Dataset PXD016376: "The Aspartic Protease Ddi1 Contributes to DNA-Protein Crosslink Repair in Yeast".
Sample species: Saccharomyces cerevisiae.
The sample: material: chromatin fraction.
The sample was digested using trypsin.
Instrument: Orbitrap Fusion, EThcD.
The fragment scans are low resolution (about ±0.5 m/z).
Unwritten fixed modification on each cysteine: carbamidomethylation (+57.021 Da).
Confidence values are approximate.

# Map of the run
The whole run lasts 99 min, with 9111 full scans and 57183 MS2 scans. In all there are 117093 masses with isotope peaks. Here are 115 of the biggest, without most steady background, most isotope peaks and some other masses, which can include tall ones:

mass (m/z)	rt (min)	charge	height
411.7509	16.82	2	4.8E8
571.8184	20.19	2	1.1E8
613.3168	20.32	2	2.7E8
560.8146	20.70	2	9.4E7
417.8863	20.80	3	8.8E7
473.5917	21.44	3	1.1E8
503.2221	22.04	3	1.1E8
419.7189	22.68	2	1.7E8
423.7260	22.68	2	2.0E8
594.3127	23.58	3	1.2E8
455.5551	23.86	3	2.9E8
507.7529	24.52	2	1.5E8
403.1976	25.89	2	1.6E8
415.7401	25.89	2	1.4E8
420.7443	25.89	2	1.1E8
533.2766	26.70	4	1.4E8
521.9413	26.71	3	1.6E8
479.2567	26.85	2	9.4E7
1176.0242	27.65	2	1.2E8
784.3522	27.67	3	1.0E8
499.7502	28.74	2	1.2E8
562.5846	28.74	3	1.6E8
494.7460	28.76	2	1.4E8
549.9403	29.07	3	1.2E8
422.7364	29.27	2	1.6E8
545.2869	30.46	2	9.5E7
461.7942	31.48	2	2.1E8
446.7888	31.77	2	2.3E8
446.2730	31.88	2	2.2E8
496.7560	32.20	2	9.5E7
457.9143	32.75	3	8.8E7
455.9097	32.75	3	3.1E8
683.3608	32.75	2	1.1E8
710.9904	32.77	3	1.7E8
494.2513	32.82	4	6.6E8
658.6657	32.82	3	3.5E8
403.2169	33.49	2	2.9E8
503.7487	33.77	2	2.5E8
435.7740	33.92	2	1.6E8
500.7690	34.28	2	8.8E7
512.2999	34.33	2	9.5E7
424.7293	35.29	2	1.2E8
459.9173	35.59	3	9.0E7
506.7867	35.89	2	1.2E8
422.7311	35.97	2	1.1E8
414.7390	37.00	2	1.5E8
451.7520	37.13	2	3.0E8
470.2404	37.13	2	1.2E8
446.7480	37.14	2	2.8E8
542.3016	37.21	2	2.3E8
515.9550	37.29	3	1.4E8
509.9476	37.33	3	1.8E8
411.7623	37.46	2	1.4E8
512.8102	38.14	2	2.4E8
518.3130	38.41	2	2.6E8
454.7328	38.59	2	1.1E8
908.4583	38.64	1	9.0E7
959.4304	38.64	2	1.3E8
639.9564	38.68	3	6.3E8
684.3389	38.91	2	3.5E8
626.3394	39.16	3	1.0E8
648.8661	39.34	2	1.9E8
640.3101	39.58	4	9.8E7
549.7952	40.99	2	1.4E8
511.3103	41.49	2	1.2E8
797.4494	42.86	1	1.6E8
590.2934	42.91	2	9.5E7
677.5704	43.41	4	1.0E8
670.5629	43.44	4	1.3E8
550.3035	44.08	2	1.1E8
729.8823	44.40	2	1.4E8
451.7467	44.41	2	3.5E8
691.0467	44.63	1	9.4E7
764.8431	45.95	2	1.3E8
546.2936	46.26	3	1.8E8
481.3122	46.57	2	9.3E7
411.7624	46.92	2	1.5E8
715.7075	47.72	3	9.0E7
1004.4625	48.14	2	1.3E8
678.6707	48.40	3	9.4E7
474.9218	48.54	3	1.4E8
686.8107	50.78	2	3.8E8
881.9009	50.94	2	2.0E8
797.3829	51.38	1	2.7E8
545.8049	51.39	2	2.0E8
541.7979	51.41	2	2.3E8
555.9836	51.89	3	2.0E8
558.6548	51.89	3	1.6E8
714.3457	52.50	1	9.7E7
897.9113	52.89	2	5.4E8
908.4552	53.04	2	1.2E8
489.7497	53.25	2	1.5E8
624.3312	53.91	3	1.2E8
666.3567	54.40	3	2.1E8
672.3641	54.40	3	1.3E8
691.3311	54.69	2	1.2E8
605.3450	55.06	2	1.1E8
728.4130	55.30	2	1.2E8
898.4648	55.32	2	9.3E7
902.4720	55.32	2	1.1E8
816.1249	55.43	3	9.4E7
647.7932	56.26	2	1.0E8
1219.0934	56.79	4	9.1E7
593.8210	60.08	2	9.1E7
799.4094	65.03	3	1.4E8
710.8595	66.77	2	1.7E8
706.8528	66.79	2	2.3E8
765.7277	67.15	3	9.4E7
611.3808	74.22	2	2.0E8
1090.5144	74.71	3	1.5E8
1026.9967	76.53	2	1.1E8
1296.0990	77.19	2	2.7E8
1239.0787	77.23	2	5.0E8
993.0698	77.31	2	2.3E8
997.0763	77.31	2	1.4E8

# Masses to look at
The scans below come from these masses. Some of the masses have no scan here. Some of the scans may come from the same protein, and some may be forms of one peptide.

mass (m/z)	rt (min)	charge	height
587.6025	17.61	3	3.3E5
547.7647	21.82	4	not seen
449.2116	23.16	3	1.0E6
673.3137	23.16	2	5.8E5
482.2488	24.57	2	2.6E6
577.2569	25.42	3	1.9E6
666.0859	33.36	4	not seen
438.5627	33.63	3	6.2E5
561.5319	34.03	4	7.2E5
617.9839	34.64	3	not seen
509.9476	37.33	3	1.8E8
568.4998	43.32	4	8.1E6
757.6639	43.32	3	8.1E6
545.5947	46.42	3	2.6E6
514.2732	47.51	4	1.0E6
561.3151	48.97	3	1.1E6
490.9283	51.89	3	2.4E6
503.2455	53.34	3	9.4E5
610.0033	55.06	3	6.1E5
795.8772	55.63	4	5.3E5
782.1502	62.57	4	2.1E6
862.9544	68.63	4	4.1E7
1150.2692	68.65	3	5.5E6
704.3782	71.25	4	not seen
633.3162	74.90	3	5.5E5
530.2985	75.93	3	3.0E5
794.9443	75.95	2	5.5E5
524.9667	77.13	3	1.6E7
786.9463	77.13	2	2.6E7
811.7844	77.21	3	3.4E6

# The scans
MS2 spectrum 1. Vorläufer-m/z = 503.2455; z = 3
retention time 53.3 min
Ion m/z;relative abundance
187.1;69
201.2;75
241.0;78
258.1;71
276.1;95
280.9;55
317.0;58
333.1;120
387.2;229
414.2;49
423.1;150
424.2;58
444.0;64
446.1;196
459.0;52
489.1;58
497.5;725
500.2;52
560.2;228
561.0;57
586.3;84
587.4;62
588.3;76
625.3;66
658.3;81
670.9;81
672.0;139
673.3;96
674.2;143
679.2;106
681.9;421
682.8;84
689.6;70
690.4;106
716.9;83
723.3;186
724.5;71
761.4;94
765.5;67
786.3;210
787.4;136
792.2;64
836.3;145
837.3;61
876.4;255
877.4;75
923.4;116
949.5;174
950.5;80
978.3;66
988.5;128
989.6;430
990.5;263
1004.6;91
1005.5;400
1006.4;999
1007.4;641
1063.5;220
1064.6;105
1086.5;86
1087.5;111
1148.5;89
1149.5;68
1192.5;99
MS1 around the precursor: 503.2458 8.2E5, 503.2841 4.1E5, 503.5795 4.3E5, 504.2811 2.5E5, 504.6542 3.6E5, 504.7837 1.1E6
Annotation: y2 (333.1); z2 (317.0); z3 (446.1); z4 (560.2); z5 (673.3); z6 (786.3); z7 (923.4); z8 (1086.5); z10++ (681.9); c2 (276.1); c3 (423.1); c4 (586.3); c5 (723.3); c6 (836.3); c7 (949.5); c8 (1063.5); c9 (1192.5); precursor-H2O+++ (497.5)
Putative peptide: EEFYHILNEWK (firm, 99%)

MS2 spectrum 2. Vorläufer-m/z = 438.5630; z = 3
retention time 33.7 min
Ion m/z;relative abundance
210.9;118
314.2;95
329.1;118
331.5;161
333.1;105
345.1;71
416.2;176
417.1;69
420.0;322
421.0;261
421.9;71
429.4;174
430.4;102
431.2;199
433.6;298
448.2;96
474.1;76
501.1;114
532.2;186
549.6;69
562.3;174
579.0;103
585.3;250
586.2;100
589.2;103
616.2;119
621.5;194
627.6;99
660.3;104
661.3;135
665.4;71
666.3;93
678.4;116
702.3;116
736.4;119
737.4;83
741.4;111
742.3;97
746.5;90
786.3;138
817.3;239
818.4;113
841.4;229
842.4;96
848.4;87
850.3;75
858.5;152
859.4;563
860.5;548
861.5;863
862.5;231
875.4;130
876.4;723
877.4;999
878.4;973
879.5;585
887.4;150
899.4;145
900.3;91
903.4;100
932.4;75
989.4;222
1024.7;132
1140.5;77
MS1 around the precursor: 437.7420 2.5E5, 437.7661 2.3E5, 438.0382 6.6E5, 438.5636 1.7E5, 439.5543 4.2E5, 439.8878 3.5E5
Annotation: z3 (345.1); z4 (474.1); z6 (736.4); z7 (899.4); b4 (562.3); b5 (661.3); c3 (416.2); c5 (678.4); c6 (841.4)
Putative peptide: RLEYVYEVDK (fair, 80%)

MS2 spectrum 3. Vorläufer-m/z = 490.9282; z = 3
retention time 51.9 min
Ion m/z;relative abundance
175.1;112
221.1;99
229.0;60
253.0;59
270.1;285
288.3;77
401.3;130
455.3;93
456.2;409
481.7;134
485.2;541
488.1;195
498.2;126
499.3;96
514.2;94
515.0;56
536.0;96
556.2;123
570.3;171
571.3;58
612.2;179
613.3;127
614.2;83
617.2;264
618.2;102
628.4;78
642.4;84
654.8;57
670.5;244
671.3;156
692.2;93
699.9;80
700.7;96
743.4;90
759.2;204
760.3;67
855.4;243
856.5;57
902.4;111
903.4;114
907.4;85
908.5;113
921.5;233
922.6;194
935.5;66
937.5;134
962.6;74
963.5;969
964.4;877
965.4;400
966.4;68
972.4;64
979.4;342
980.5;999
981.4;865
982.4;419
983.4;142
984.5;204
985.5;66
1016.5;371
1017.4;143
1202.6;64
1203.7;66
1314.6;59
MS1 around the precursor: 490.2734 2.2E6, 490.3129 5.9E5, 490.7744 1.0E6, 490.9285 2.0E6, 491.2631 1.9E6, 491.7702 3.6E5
Annotation: y1 (175.1); y3 (401.3); z4 (456.2); z5 (570.3); z6 (671.3); z8 (855.4); z9 (984.5); z11 (1202.6); z12++ (670.5); b2 (253.0); c2 (270.1); c4 (488.1); c5 (617.2); c8 (902.4); c9 (1016.5); y4-NH3 (455.3); b10++ or y10++ (536.0); precursor-H2O+++ (485.2)
Putative peptide: DHFAELATNAILR (firm, 99%)

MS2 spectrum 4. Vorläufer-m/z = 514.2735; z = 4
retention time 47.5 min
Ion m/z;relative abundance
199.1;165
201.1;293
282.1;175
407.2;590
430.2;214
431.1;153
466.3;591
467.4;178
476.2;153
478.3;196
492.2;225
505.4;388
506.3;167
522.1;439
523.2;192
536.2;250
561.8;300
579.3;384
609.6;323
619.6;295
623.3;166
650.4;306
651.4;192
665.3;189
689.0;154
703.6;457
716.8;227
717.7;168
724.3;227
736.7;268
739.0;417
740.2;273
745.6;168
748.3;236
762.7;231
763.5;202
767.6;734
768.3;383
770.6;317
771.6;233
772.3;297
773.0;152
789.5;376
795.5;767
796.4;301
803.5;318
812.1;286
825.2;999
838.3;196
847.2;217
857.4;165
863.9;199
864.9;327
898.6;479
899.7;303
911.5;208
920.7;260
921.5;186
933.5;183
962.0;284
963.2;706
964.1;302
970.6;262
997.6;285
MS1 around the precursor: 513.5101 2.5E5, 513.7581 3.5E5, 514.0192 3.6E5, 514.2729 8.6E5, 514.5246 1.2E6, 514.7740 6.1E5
Annotation: y14++ (803.5); z3 (407.2); z4 (522.1); z5 (623.3); z6 (724.3); z7 (838.3); z9++ (561.8); z12++ (703.6); z13++ (739.0); z14++ (795.5); z15++ (863.9); z16++ (920.7); b2 (199.1); c4 (466.3); c5 (579.3); c6 (650.4); c9 (933.5); c11++ (609.6); c13++ (716.8); c14++ (767.6); c15++ (825.2); c16++ (898.6); c17++ (963.2)
Putative peptide: VVLHIASPVHFNTTDFEK (firm, 99%)

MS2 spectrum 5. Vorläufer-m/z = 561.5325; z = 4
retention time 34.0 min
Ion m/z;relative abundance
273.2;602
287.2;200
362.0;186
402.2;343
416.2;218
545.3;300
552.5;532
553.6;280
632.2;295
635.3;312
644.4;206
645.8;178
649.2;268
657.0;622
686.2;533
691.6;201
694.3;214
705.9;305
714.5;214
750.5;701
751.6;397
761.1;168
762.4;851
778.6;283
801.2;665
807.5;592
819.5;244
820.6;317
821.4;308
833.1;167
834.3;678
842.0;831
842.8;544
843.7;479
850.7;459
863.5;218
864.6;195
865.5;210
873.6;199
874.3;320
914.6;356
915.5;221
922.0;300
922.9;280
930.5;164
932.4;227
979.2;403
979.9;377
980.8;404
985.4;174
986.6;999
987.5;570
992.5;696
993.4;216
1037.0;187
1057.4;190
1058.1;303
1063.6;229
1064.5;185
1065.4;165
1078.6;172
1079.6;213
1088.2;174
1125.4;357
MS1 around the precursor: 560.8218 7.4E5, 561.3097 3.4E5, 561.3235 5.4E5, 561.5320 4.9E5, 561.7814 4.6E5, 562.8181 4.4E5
Annotation: y6 (834.3); y14++ (873.6); z2 (287.2); z3 (416.2); z4 (545.3); z5 (632.2); z7 (932.4); z12++ (750.5); z14++ (865.5); z15++ (922.0); z16++ (986.6); c2 (273.2); c3 (402.2); c5 (644.4); c7 (874.3); c11++ (657.0); c14++ (850.7); c16++ (979.2); c17++ (1057.4)
Putative peptide: RVELETELTSHNWSEERK (firm, 99%)

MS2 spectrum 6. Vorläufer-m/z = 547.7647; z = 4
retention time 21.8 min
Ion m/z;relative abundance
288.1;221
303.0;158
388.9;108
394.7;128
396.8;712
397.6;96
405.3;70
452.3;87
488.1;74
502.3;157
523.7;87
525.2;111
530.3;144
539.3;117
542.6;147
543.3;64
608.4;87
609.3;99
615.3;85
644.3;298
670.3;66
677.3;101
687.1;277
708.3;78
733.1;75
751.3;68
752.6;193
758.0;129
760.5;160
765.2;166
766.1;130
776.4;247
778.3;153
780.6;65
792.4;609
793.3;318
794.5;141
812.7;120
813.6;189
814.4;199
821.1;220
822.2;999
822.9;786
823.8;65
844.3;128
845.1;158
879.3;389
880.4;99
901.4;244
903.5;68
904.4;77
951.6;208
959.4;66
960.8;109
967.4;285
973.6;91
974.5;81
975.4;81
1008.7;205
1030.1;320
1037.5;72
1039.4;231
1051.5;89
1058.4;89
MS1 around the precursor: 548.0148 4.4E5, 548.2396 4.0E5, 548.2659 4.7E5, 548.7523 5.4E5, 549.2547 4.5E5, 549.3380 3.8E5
Annotation: y4 (405.3); y6 (615.3); y19++ (959.4); z5 (502.3); z13++ (608.4); z19++ (951.6); z20++ (1008.7); c2 (288.1); c7 (903.5); c20++ (1030.1); c5 or c20+++ (687.1); y9 or c16++ (844.3)
Putative peptide: RNVYHTDAASDNASAPLGSNK (good, 95%)

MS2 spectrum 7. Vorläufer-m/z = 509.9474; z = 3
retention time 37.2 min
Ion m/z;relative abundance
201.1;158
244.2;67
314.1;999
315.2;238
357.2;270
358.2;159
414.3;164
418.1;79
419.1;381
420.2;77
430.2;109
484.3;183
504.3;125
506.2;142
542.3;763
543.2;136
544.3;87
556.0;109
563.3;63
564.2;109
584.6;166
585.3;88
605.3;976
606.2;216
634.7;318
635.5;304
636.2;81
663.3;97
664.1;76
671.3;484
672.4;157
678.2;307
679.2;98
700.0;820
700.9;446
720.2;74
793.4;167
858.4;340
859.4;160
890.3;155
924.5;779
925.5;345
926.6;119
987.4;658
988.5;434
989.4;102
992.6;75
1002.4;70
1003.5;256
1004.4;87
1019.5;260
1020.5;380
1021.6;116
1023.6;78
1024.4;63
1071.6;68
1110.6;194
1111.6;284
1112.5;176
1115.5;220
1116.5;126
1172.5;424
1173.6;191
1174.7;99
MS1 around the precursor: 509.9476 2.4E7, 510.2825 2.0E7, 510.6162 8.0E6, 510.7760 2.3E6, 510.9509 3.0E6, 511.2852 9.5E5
Annotation: y4 (430.2); y8+++ (314.1); z3 (357.2); z4 (414.3); z5 (542.3); z6 (671.3); z8 (924.5); z9 (1023.6); z10 (1110.6); z10++ (556.0); z11++ (584.6); z13++ (663.3); c4 (419.1); c5 (506.2); c6 (605.3); c8 (858.4); c9 (987.4); c10 (1115.5); c11 (1172.5); c13++ (700.0)
Putative peptide: WGTGSVRPEQGLLK (firm, 99%)

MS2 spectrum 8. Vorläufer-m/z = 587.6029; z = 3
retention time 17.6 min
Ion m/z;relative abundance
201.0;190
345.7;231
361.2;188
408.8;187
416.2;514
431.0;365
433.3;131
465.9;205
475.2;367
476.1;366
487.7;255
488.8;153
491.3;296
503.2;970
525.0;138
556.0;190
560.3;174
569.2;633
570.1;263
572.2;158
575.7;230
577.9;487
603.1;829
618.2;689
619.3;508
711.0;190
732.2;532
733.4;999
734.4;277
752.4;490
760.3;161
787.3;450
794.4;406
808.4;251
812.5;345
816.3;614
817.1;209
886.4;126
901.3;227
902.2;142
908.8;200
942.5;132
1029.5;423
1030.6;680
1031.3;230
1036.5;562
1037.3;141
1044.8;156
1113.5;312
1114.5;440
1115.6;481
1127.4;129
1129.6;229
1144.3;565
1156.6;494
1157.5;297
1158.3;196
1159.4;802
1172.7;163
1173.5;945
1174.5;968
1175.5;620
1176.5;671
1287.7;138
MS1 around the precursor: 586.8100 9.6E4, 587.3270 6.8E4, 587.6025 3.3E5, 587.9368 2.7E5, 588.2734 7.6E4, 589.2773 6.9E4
Annotation: y4 (491.3); y8++ (487.7); z3 (361.2); z4 (475.2); z5 (603.1); z6 (732.2); z7++ (431.0); z9 (1029.5); z10 (1144.3); z14++ (808.4); b7 (787.3); c3 (416.2); c4 (503.2); c5 (618.2); c6 (733.4); c8 (901.3); c9 (1030.6); c10 (1159.4); c14++ or y14++ (816.3)
Putative peptide: ELRSDDAPEEQNTEK (firm, 99%)

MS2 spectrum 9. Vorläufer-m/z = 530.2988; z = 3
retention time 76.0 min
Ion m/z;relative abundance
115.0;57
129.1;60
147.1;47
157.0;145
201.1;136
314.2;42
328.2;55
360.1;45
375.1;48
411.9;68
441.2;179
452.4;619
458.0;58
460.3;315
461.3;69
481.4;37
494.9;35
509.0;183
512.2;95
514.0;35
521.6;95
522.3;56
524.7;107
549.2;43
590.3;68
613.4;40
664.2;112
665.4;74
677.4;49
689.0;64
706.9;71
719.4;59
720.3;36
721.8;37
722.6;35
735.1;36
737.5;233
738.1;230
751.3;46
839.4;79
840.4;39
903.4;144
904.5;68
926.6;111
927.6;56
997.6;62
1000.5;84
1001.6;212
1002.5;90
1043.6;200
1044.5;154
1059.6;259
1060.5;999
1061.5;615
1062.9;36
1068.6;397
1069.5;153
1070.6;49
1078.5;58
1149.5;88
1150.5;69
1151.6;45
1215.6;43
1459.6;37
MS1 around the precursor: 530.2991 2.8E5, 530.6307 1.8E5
Annotation: y1 (147.1); z3 (375.1); z6 (664.2); z7 (751.3); z10 (1078.5); z11 (1149.5); z14++ (737.5); c3 (328.2); c4 (441.2); c5 (512.2); c6 (613.4); c8 (839.4); c9 (926.6); c11 (1068.6); c12 (1215.6)
Putative peptide: VNPIATILSAAM(+15.99)MLK (firm, 98%)

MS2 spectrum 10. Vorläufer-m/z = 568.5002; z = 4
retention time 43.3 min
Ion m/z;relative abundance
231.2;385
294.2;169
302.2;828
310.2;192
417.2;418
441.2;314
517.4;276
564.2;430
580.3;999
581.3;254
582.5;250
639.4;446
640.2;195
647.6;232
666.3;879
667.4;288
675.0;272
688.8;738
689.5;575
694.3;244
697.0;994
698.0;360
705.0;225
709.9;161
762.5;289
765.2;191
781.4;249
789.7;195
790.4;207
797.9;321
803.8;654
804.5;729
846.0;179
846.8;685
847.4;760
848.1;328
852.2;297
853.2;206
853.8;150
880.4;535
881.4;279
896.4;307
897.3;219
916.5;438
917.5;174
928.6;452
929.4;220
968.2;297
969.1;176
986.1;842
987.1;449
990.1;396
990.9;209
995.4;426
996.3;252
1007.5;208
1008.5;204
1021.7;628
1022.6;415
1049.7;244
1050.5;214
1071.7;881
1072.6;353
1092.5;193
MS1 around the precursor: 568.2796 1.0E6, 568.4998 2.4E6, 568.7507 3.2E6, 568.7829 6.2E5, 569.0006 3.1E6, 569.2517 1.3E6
Annotation: y2 (310.2); y10++ (647.6); y11++ (705.0); y12++ (762.5); y13++ (797.9); z2 (294.2); z3 (441.2); z5 (666.3); z6 (781.4); z7 (896.4); z10++ (639.4); z11++ (697.0); z13++ (789.7); z14++ (846.8); z15++ (928.6); z16++ (986.1); z17++ (1021.7); c2 (231.2); c3 (302.2); c4 (417.2); c5 (580.3); c6 (694.3); c7 (765.2); c8 (880.4); c9 (995.4); c12++ (688.8); c14++ (803.8); c16++ (916.5); c17++ (990.1); c18++ (1071.7)
Putative peptide: RGADYNADDLMHDDQPFYK (firm, 99%)

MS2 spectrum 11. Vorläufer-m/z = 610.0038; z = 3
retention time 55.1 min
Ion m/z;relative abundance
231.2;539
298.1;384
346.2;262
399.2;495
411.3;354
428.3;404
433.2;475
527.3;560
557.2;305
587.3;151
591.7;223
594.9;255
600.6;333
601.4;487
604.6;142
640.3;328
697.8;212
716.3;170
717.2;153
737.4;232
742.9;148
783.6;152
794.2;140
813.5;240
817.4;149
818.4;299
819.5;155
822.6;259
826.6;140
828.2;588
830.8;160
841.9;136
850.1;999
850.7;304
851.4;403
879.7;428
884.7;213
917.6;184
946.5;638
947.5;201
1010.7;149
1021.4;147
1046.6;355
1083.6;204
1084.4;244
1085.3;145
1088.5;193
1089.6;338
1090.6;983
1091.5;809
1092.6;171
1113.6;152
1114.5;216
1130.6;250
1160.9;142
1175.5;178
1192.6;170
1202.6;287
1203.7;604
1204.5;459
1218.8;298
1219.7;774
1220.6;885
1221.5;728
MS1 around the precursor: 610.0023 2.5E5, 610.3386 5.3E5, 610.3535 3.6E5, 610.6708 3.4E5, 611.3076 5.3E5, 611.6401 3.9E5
Annotation: y6 (640.3); z4 (428.3); z5 (527.3); z7 (737.4); z9 (879.7); z11 (1113.6); z11++ (557.2); z15++ (742.9); b12++ (594.9); c2 (231.2); c3 (346.2); c4 (433.2); c6 (587.3); c7 (716.3); c10 (1021.4); c17++ (850.1); precursor-NH3+++ (604.6)
Putative peptide: RGDSGPEFSAAIPVILAK (firm, 99%)

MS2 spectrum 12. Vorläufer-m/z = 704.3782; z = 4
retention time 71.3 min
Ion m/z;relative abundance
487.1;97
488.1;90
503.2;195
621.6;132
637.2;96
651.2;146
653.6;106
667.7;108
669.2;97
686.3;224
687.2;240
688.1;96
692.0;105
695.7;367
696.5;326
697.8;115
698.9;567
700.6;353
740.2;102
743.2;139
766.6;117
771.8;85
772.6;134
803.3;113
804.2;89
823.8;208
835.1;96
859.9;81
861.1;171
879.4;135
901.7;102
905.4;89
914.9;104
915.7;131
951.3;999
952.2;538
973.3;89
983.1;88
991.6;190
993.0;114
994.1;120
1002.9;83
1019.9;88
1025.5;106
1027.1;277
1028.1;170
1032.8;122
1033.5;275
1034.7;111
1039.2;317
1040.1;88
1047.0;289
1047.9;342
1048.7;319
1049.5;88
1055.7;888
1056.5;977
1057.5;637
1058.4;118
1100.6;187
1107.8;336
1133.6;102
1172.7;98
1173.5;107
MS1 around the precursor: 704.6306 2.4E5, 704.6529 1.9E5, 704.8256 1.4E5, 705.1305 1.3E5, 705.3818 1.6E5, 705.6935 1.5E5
Annotation: y4 (503.2); y13++ (743.2); y17++ (973.3); z4 (487.1); z15++ (859.9); c6 (740.2); c13++ (766.6); c19++ (1107.8)
Putative peptide: NNFLPHFPIIHPSLLDLDLDSLQR (fair, 75%)

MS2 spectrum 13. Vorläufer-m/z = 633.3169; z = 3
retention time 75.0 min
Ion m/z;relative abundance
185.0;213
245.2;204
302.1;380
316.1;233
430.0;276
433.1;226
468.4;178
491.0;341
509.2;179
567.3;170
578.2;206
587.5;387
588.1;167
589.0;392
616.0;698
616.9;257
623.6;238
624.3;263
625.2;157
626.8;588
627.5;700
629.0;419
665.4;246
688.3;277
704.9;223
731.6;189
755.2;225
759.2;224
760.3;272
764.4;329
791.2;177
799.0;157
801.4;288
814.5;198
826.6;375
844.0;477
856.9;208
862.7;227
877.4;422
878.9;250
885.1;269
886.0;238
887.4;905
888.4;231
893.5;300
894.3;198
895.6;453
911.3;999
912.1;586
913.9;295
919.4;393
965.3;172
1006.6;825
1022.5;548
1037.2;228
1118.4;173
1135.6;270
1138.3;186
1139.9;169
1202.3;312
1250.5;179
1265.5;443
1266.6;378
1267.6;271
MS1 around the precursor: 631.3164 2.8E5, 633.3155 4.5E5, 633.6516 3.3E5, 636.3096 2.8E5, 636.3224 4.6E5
Annotation: y14++ (856.9); z5 (578.2); z6 (764.4); z7 (877.4); z8 (1006.6); c6 (665.4); c9 (1022.5); c10 (1135.6); c8 or y7 (893.5); precursor-H2O+++ (627.5)
Putative peptide: SVSQVFIDEIWSQMTK (good, 85%)

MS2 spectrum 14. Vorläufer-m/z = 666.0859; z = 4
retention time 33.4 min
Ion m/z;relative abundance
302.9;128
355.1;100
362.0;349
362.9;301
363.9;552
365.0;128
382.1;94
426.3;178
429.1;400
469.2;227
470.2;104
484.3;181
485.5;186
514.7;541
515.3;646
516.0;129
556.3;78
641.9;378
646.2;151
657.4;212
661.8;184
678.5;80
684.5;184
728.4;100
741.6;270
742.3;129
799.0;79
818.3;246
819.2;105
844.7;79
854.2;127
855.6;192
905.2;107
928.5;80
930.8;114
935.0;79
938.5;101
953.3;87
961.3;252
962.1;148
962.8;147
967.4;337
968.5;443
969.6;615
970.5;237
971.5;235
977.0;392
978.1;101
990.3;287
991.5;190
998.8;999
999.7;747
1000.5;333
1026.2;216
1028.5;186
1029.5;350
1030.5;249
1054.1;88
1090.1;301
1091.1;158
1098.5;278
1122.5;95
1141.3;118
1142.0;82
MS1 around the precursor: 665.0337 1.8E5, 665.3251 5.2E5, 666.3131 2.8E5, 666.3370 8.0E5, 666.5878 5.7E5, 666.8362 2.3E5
Annotation: y6 (742.3); y8 (969.6); z4 (484.3); z8 (953.3); z20++ (1054.1); z22++ (1141.3); c3 (382.1); c4 (469.2); c5 (556.3); c6 (657.4); c7 (728.4); c9 (928.5); c10 (1029.5); c14++ (684.5); c15++ (741.6); c17++ (855.6); c18++ (905.2); c21++ (1090.1)
Putative peptide: QHVSSTASITSGGHNDLVQIEQPQK (firm, 99%)

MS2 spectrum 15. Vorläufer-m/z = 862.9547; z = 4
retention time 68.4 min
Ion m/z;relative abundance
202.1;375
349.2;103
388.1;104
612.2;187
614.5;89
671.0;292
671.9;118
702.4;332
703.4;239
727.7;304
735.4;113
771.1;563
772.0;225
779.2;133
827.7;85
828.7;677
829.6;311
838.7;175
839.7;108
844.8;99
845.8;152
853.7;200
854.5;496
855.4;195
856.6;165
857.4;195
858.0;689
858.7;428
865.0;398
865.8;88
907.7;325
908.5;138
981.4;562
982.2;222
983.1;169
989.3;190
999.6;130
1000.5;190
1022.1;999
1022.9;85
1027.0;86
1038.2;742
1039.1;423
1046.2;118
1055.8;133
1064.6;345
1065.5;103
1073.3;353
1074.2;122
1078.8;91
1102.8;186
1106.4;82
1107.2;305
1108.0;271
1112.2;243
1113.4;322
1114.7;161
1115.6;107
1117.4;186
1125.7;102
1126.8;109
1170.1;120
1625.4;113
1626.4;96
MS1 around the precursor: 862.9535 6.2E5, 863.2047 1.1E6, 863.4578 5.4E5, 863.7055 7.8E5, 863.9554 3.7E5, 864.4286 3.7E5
Annotation: y19++ (1046.2); z2 (202.1); z3 (349.2); z6 (702.4); z9 (999.6); z14++ (771.1); z15++ (828.7); z17++ (907.7); z18++ (981.4); z19++ (1038.2); c3 (388.1); c6 (735.4); c18++ (1055.8); c19++ (1112.2); y18++ or y26+++ (989.3); y29+++ or c29+++ (1107.2); precursor-H2O++++ (858.7)
Putative peptide: ELQLYANLRPCNFASDSLLDLSPIKPQFAK (firm, 99%)

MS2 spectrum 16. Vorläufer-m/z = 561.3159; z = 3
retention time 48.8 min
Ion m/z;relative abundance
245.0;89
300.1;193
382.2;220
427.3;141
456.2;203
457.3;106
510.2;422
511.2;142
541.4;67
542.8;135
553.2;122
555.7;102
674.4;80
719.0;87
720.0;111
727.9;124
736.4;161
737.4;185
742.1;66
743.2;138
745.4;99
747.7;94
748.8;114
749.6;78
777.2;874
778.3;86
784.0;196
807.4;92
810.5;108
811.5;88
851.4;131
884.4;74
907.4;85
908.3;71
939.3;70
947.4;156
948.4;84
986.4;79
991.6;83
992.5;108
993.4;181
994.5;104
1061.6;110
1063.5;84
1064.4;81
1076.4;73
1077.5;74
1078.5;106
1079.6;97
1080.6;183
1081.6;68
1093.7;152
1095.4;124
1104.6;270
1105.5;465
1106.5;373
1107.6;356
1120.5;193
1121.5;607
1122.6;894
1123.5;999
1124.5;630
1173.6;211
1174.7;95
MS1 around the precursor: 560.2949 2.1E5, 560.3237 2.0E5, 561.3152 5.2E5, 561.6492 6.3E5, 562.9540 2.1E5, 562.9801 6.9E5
Annotation: z4 (456.2); z6 (674.4); z7 (745.4); z9 (947.4); z11 (1173.6); z13++ (720.0); z14++ (784.0); b9 (992.5); b10 (1063.5); c2 (245.0); c3 (382.2); c4 (510.2); c6 (736.4); c7 (851.4); c10 (1080.6); c14++ (777.2); y13++ or c13++ (727.9)
Putative peptide: VQHQLIDSAAM(+15.99)ILVK (firm, 99%)

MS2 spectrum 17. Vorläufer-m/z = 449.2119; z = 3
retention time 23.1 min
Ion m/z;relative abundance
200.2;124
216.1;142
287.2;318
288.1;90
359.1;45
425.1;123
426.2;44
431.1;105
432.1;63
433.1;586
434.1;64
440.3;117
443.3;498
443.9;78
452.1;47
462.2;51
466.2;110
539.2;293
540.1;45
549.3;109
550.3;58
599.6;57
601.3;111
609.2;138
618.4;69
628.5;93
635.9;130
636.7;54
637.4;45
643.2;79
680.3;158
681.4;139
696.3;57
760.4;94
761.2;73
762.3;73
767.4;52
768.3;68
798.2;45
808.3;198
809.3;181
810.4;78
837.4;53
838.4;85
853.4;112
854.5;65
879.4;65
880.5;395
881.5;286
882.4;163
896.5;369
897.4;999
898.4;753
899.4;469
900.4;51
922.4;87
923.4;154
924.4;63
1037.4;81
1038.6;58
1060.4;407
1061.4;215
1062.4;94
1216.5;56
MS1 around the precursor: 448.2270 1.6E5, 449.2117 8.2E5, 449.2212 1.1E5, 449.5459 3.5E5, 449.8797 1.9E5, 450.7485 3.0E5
Annotation: y3 (466.2); z2 (287.2); z4 (549.3); z5 (680.3); z6 (808.3); z7 (922.4); z8 (1037.4); c3 (425.1); c4 (539.2); c6 (798.2); c7 (897.4); c8 (1060.4); y9++ or c9++ (609.2); precursor-H2O+++ (443.3)
Putative peptide: EYDNQMVYRK (firm, 99%)

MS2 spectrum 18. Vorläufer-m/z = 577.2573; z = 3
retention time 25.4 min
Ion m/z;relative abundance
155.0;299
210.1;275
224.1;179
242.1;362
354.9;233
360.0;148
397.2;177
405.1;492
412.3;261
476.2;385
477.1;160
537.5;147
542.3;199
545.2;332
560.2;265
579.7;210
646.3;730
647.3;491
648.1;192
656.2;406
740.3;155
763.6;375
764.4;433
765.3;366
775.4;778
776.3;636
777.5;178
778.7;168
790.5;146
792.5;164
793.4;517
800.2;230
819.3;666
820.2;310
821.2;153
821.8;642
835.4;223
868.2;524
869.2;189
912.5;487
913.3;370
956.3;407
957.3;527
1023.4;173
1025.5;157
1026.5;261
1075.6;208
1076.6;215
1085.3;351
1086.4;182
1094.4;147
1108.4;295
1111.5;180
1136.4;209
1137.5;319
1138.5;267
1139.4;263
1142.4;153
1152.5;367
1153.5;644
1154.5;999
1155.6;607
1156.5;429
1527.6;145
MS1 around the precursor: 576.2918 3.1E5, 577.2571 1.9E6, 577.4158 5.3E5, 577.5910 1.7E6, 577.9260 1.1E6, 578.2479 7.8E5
Annotation: y7 (835.4); y10++ (579.7); z5 (542.3); z6 (656.2); z7 (819.3); z8 (956.3); z9 (1085.3); z10 (1142.4); c1 (155.0); c2 (242.1); c3 (405.1); c4 (476.2); c6 (646.3); c7 (775.4); c8 (912.5); c9 (1075.6); c14++ (821.8)
Putative peptide: HSYALGEHYNSLHDS (firm, 99%)

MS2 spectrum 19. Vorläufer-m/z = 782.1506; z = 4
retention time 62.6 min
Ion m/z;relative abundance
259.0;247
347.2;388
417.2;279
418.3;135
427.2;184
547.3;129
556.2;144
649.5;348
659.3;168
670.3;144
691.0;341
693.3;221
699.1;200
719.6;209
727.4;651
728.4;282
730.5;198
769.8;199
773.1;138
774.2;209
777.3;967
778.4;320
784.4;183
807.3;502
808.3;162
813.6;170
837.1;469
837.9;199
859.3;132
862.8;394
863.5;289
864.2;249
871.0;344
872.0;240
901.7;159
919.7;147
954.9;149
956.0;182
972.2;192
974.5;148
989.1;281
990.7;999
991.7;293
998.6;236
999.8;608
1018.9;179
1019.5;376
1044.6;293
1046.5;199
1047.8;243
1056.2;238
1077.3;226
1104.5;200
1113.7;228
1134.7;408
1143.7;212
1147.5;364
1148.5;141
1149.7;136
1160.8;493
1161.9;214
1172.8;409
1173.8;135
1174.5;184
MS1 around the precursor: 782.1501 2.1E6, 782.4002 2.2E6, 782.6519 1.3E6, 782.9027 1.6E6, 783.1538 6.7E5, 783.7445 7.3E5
Annotation: y16++ (813.6); y17++ (871.0); y20++ (998.6); z2 (259.0); z4 (417.2); z6 (659.3); z7 (730.5); z9 (974.5); z13++ (691.0); z17++ (862.8); z18++ (919.7); z19++ (954.9); z20++ (990.7); z21++ (1019.5); z24++ (1160.8); b16++ (837.1); c3 (427.2); c4 (556.2); c5 (670.3); c6 (807.3); c10 (1147.5); c19++ (972.2); c21++ (1077.3); c22++ (1134.7)
Putative peptide: FDFENHLIGGAAIDATGVPLPDEALEASKK (firm, 99%)

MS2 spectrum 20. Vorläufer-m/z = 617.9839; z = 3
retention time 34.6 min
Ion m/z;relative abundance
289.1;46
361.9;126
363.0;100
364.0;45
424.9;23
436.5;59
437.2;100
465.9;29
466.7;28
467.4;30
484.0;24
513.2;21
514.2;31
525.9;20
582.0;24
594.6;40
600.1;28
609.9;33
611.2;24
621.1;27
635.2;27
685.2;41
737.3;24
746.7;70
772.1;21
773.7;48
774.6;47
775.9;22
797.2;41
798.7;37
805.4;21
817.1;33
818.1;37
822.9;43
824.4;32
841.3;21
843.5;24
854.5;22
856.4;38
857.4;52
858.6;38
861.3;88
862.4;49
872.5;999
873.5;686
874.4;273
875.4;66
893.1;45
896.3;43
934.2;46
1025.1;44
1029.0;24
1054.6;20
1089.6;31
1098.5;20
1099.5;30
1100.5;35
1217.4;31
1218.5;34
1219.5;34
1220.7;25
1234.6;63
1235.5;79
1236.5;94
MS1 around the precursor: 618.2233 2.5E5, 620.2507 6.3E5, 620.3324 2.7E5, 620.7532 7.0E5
Annotation: nothing assigned
Putative peptide: not identified

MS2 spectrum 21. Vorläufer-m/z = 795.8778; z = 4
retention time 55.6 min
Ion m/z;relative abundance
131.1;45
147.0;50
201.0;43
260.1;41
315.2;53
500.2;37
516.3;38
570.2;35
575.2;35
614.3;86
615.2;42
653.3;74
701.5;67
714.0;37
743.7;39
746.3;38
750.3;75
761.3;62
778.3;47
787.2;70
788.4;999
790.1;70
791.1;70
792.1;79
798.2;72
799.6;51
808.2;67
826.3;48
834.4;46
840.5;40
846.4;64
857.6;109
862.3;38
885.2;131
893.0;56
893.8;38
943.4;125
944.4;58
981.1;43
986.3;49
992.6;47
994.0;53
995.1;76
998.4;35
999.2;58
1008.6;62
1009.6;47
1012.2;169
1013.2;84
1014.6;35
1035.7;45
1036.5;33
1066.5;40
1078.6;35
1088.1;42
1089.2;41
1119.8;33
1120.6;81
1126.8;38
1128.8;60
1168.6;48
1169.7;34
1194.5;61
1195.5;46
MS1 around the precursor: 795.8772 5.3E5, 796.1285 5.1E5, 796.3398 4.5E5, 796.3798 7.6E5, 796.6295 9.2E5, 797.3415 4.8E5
Annotation: y5 (575.2); y7 (761.3); z1 (131.1); z3 (315.2); z8 (846.4); z10 (1066.5); z17++ (885.2); b29+++ (1012.2); c6 (614.3); c9 (943.4); c16++ (857.6)
Putative peptide: MAGLSHSIEDEILKGDDGETGYTVSEDALK (firm, 98%)

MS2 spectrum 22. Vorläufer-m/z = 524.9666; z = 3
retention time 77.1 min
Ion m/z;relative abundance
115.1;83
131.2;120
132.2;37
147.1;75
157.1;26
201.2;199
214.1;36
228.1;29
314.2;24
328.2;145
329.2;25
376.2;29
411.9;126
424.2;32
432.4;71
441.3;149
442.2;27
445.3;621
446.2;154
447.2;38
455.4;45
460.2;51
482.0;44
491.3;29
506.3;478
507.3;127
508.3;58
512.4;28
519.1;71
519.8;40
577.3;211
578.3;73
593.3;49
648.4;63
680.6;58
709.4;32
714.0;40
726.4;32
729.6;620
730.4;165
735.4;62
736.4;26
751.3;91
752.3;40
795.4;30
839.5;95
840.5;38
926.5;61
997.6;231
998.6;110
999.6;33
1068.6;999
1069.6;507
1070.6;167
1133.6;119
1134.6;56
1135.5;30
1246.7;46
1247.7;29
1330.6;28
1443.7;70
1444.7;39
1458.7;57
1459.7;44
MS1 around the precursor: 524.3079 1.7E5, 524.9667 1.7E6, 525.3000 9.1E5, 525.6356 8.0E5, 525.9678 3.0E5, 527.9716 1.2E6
Compared with scan 9, this peptide measures about 16.00 Da lighter. The peaks in common include that scan's c3, c4, c5, c8, c9, c11 and y1. Moved by the same mass, divided by the ion's charge: that scan's z6 to 648.4, z7 to 735.4, z11 to 1133.6, z14++ to 729.6.
Annotation: y1 (147.1); y5 (593.3); y7 (751.3); z1 (131.2); z4 (506.3); z5 (577.3); z6 (648.4); z7 (735.4); z11 (1133.6); z12 (1246.7); z14++ (729.6); b2 (214.1); b4 (424.2); b8++ (411.9); c3 (328.2); c4 (441.3); c5 (512.4); c7 (726.4); c8 (839.5); c9 (926.5); c10 (997.6); c11 (1068.6); c13 (1330.6); c14 (1443.7)
Putative peptide: VNPIATILSAAMMLK (firm, 99%)

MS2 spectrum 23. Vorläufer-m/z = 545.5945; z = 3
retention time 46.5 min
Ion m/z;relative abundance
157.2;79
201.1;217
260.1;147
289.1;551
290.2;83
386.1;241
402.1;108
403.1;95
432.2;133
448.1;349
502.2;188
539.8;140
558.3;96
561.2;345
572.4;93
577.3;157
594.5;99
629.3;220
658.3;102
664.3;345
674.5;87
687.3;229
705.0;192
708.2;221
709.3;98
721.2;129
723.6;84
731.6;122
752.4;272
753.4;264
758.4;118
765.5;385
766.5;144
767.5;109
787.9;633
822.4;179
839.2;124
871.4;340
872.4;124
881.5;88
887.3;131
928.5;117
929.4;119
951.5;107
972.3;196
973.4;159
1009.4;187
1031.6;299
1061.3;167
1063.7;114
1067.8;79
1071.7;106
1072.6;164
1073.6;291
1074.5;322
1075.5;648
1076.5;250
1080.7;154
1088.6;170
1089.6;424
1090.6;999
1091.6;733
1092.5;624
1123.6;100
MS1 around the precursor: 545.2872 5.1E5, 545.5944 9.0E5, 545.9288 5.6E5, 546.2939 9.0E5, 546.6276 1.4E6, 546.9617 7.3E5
Annotation: y4 (448.1); y5 (577.3); y7 (887.3); z2 (260.1); z4 (432.2); z5 (561.2); z6 (708.2); z7 (871.4); z8 (972.3); z11++ (674.5); z12++ (752.4); c2 (289.1); c3 (402.1); c5 (664.3); c6 (765.5); c7 (928.5); c8 (1075.5); b5-H2O (629.3)
Putative peptide: DRLYVTYFEGDEK (firm, 99%)

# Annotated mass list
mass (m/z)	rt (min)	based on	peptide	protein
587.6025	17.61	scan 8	ELRSDDAPEEQNTEK	MYO4
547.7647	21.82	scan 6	RNVYHTDAASDNASAPLGSNK	MSC3
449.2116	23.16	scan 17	EYDNQMVYRK	GCN20
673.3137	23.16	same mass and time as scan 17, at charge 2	EYDNQMVYRK	GCN20
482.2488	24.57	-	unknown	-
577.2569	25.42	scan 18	HSYALGEHYNSLHDS	OTU2
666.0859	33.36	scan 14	QHVSSTASITSGGHNDLVQIEQPQK	RAP1
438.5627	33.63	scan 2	RLEYVYEVDK (uncertain)	RAP1, if the peptide is right
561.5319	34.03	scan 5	RVELETELTSHNWSEERK	CBK1
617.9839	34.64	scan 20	unknown	-
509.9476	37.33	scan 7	WGTGSVRPEQGLLK	LEU2
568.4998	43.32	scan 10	RGADYNADDLMHDDQPFYK	HXT1
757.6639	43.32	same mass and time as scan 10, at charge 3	RGADYNADDLMHDDQPFYK	HXT1
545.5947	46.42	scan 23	DRLYVTYFEGDEK	ALA1
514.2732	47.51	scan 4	VVLHIASPVHFNTTDFEK	YGL039W
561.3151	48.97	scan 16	VQHQLIDSAAM(+15.99)ILVK	LEU2
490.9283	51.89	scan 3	DHFAELATNAILR	CCT2
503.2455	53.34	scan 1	EEFYHILNEWK	MET13
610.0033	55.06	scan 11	RGDSGPEFSAAIPVILAK	SHE4
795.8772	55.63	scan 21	MAGLSHSIEDEILKGDDGETGYTVSEDALK	DBP10
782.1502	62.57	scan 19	FDFENHLIGGAAIDATGVPLPDEALEASKK	LEU2
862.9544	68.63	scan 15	ELQLYANLRPCNFASDSLLDLSPIKPQFAK	LEU2
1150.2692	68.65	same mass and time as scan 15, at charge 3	ELQLYANLRPCNFASDSLLDLSPIKPQFAK	LEU2
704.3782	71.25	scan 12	NNFLPHFPIIHPSLLDLDLDSLQR (uncertain)	ADR1, if the peptide is right
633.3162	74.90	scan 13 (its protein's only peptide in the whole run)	SVSQVFIDEIWSQMTK	VPS25 (rests on one peptide)
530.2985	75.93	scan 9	VNPIATILSAAM(+15.99)MLK	LEU2
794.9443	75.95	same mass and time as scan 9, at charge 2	VNPIATILSAAM(+15.99)MLK	LEU2
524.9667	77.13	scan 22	VNPIATILSAAMMLK	LEU2
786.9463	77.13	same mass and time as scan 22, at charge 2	VNPIATILSAAMMLK	LEU2
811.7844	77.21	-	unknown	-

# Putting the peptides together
- Scans 7, 9, 15, 16, 19 and 22: 5 peptides of 3-isopropylmalate dehydrogenase (LEU2, P04173). These scans cover residues 39-68, 82-95, 99-128, 219-233 and 299-313 of its 364 residues.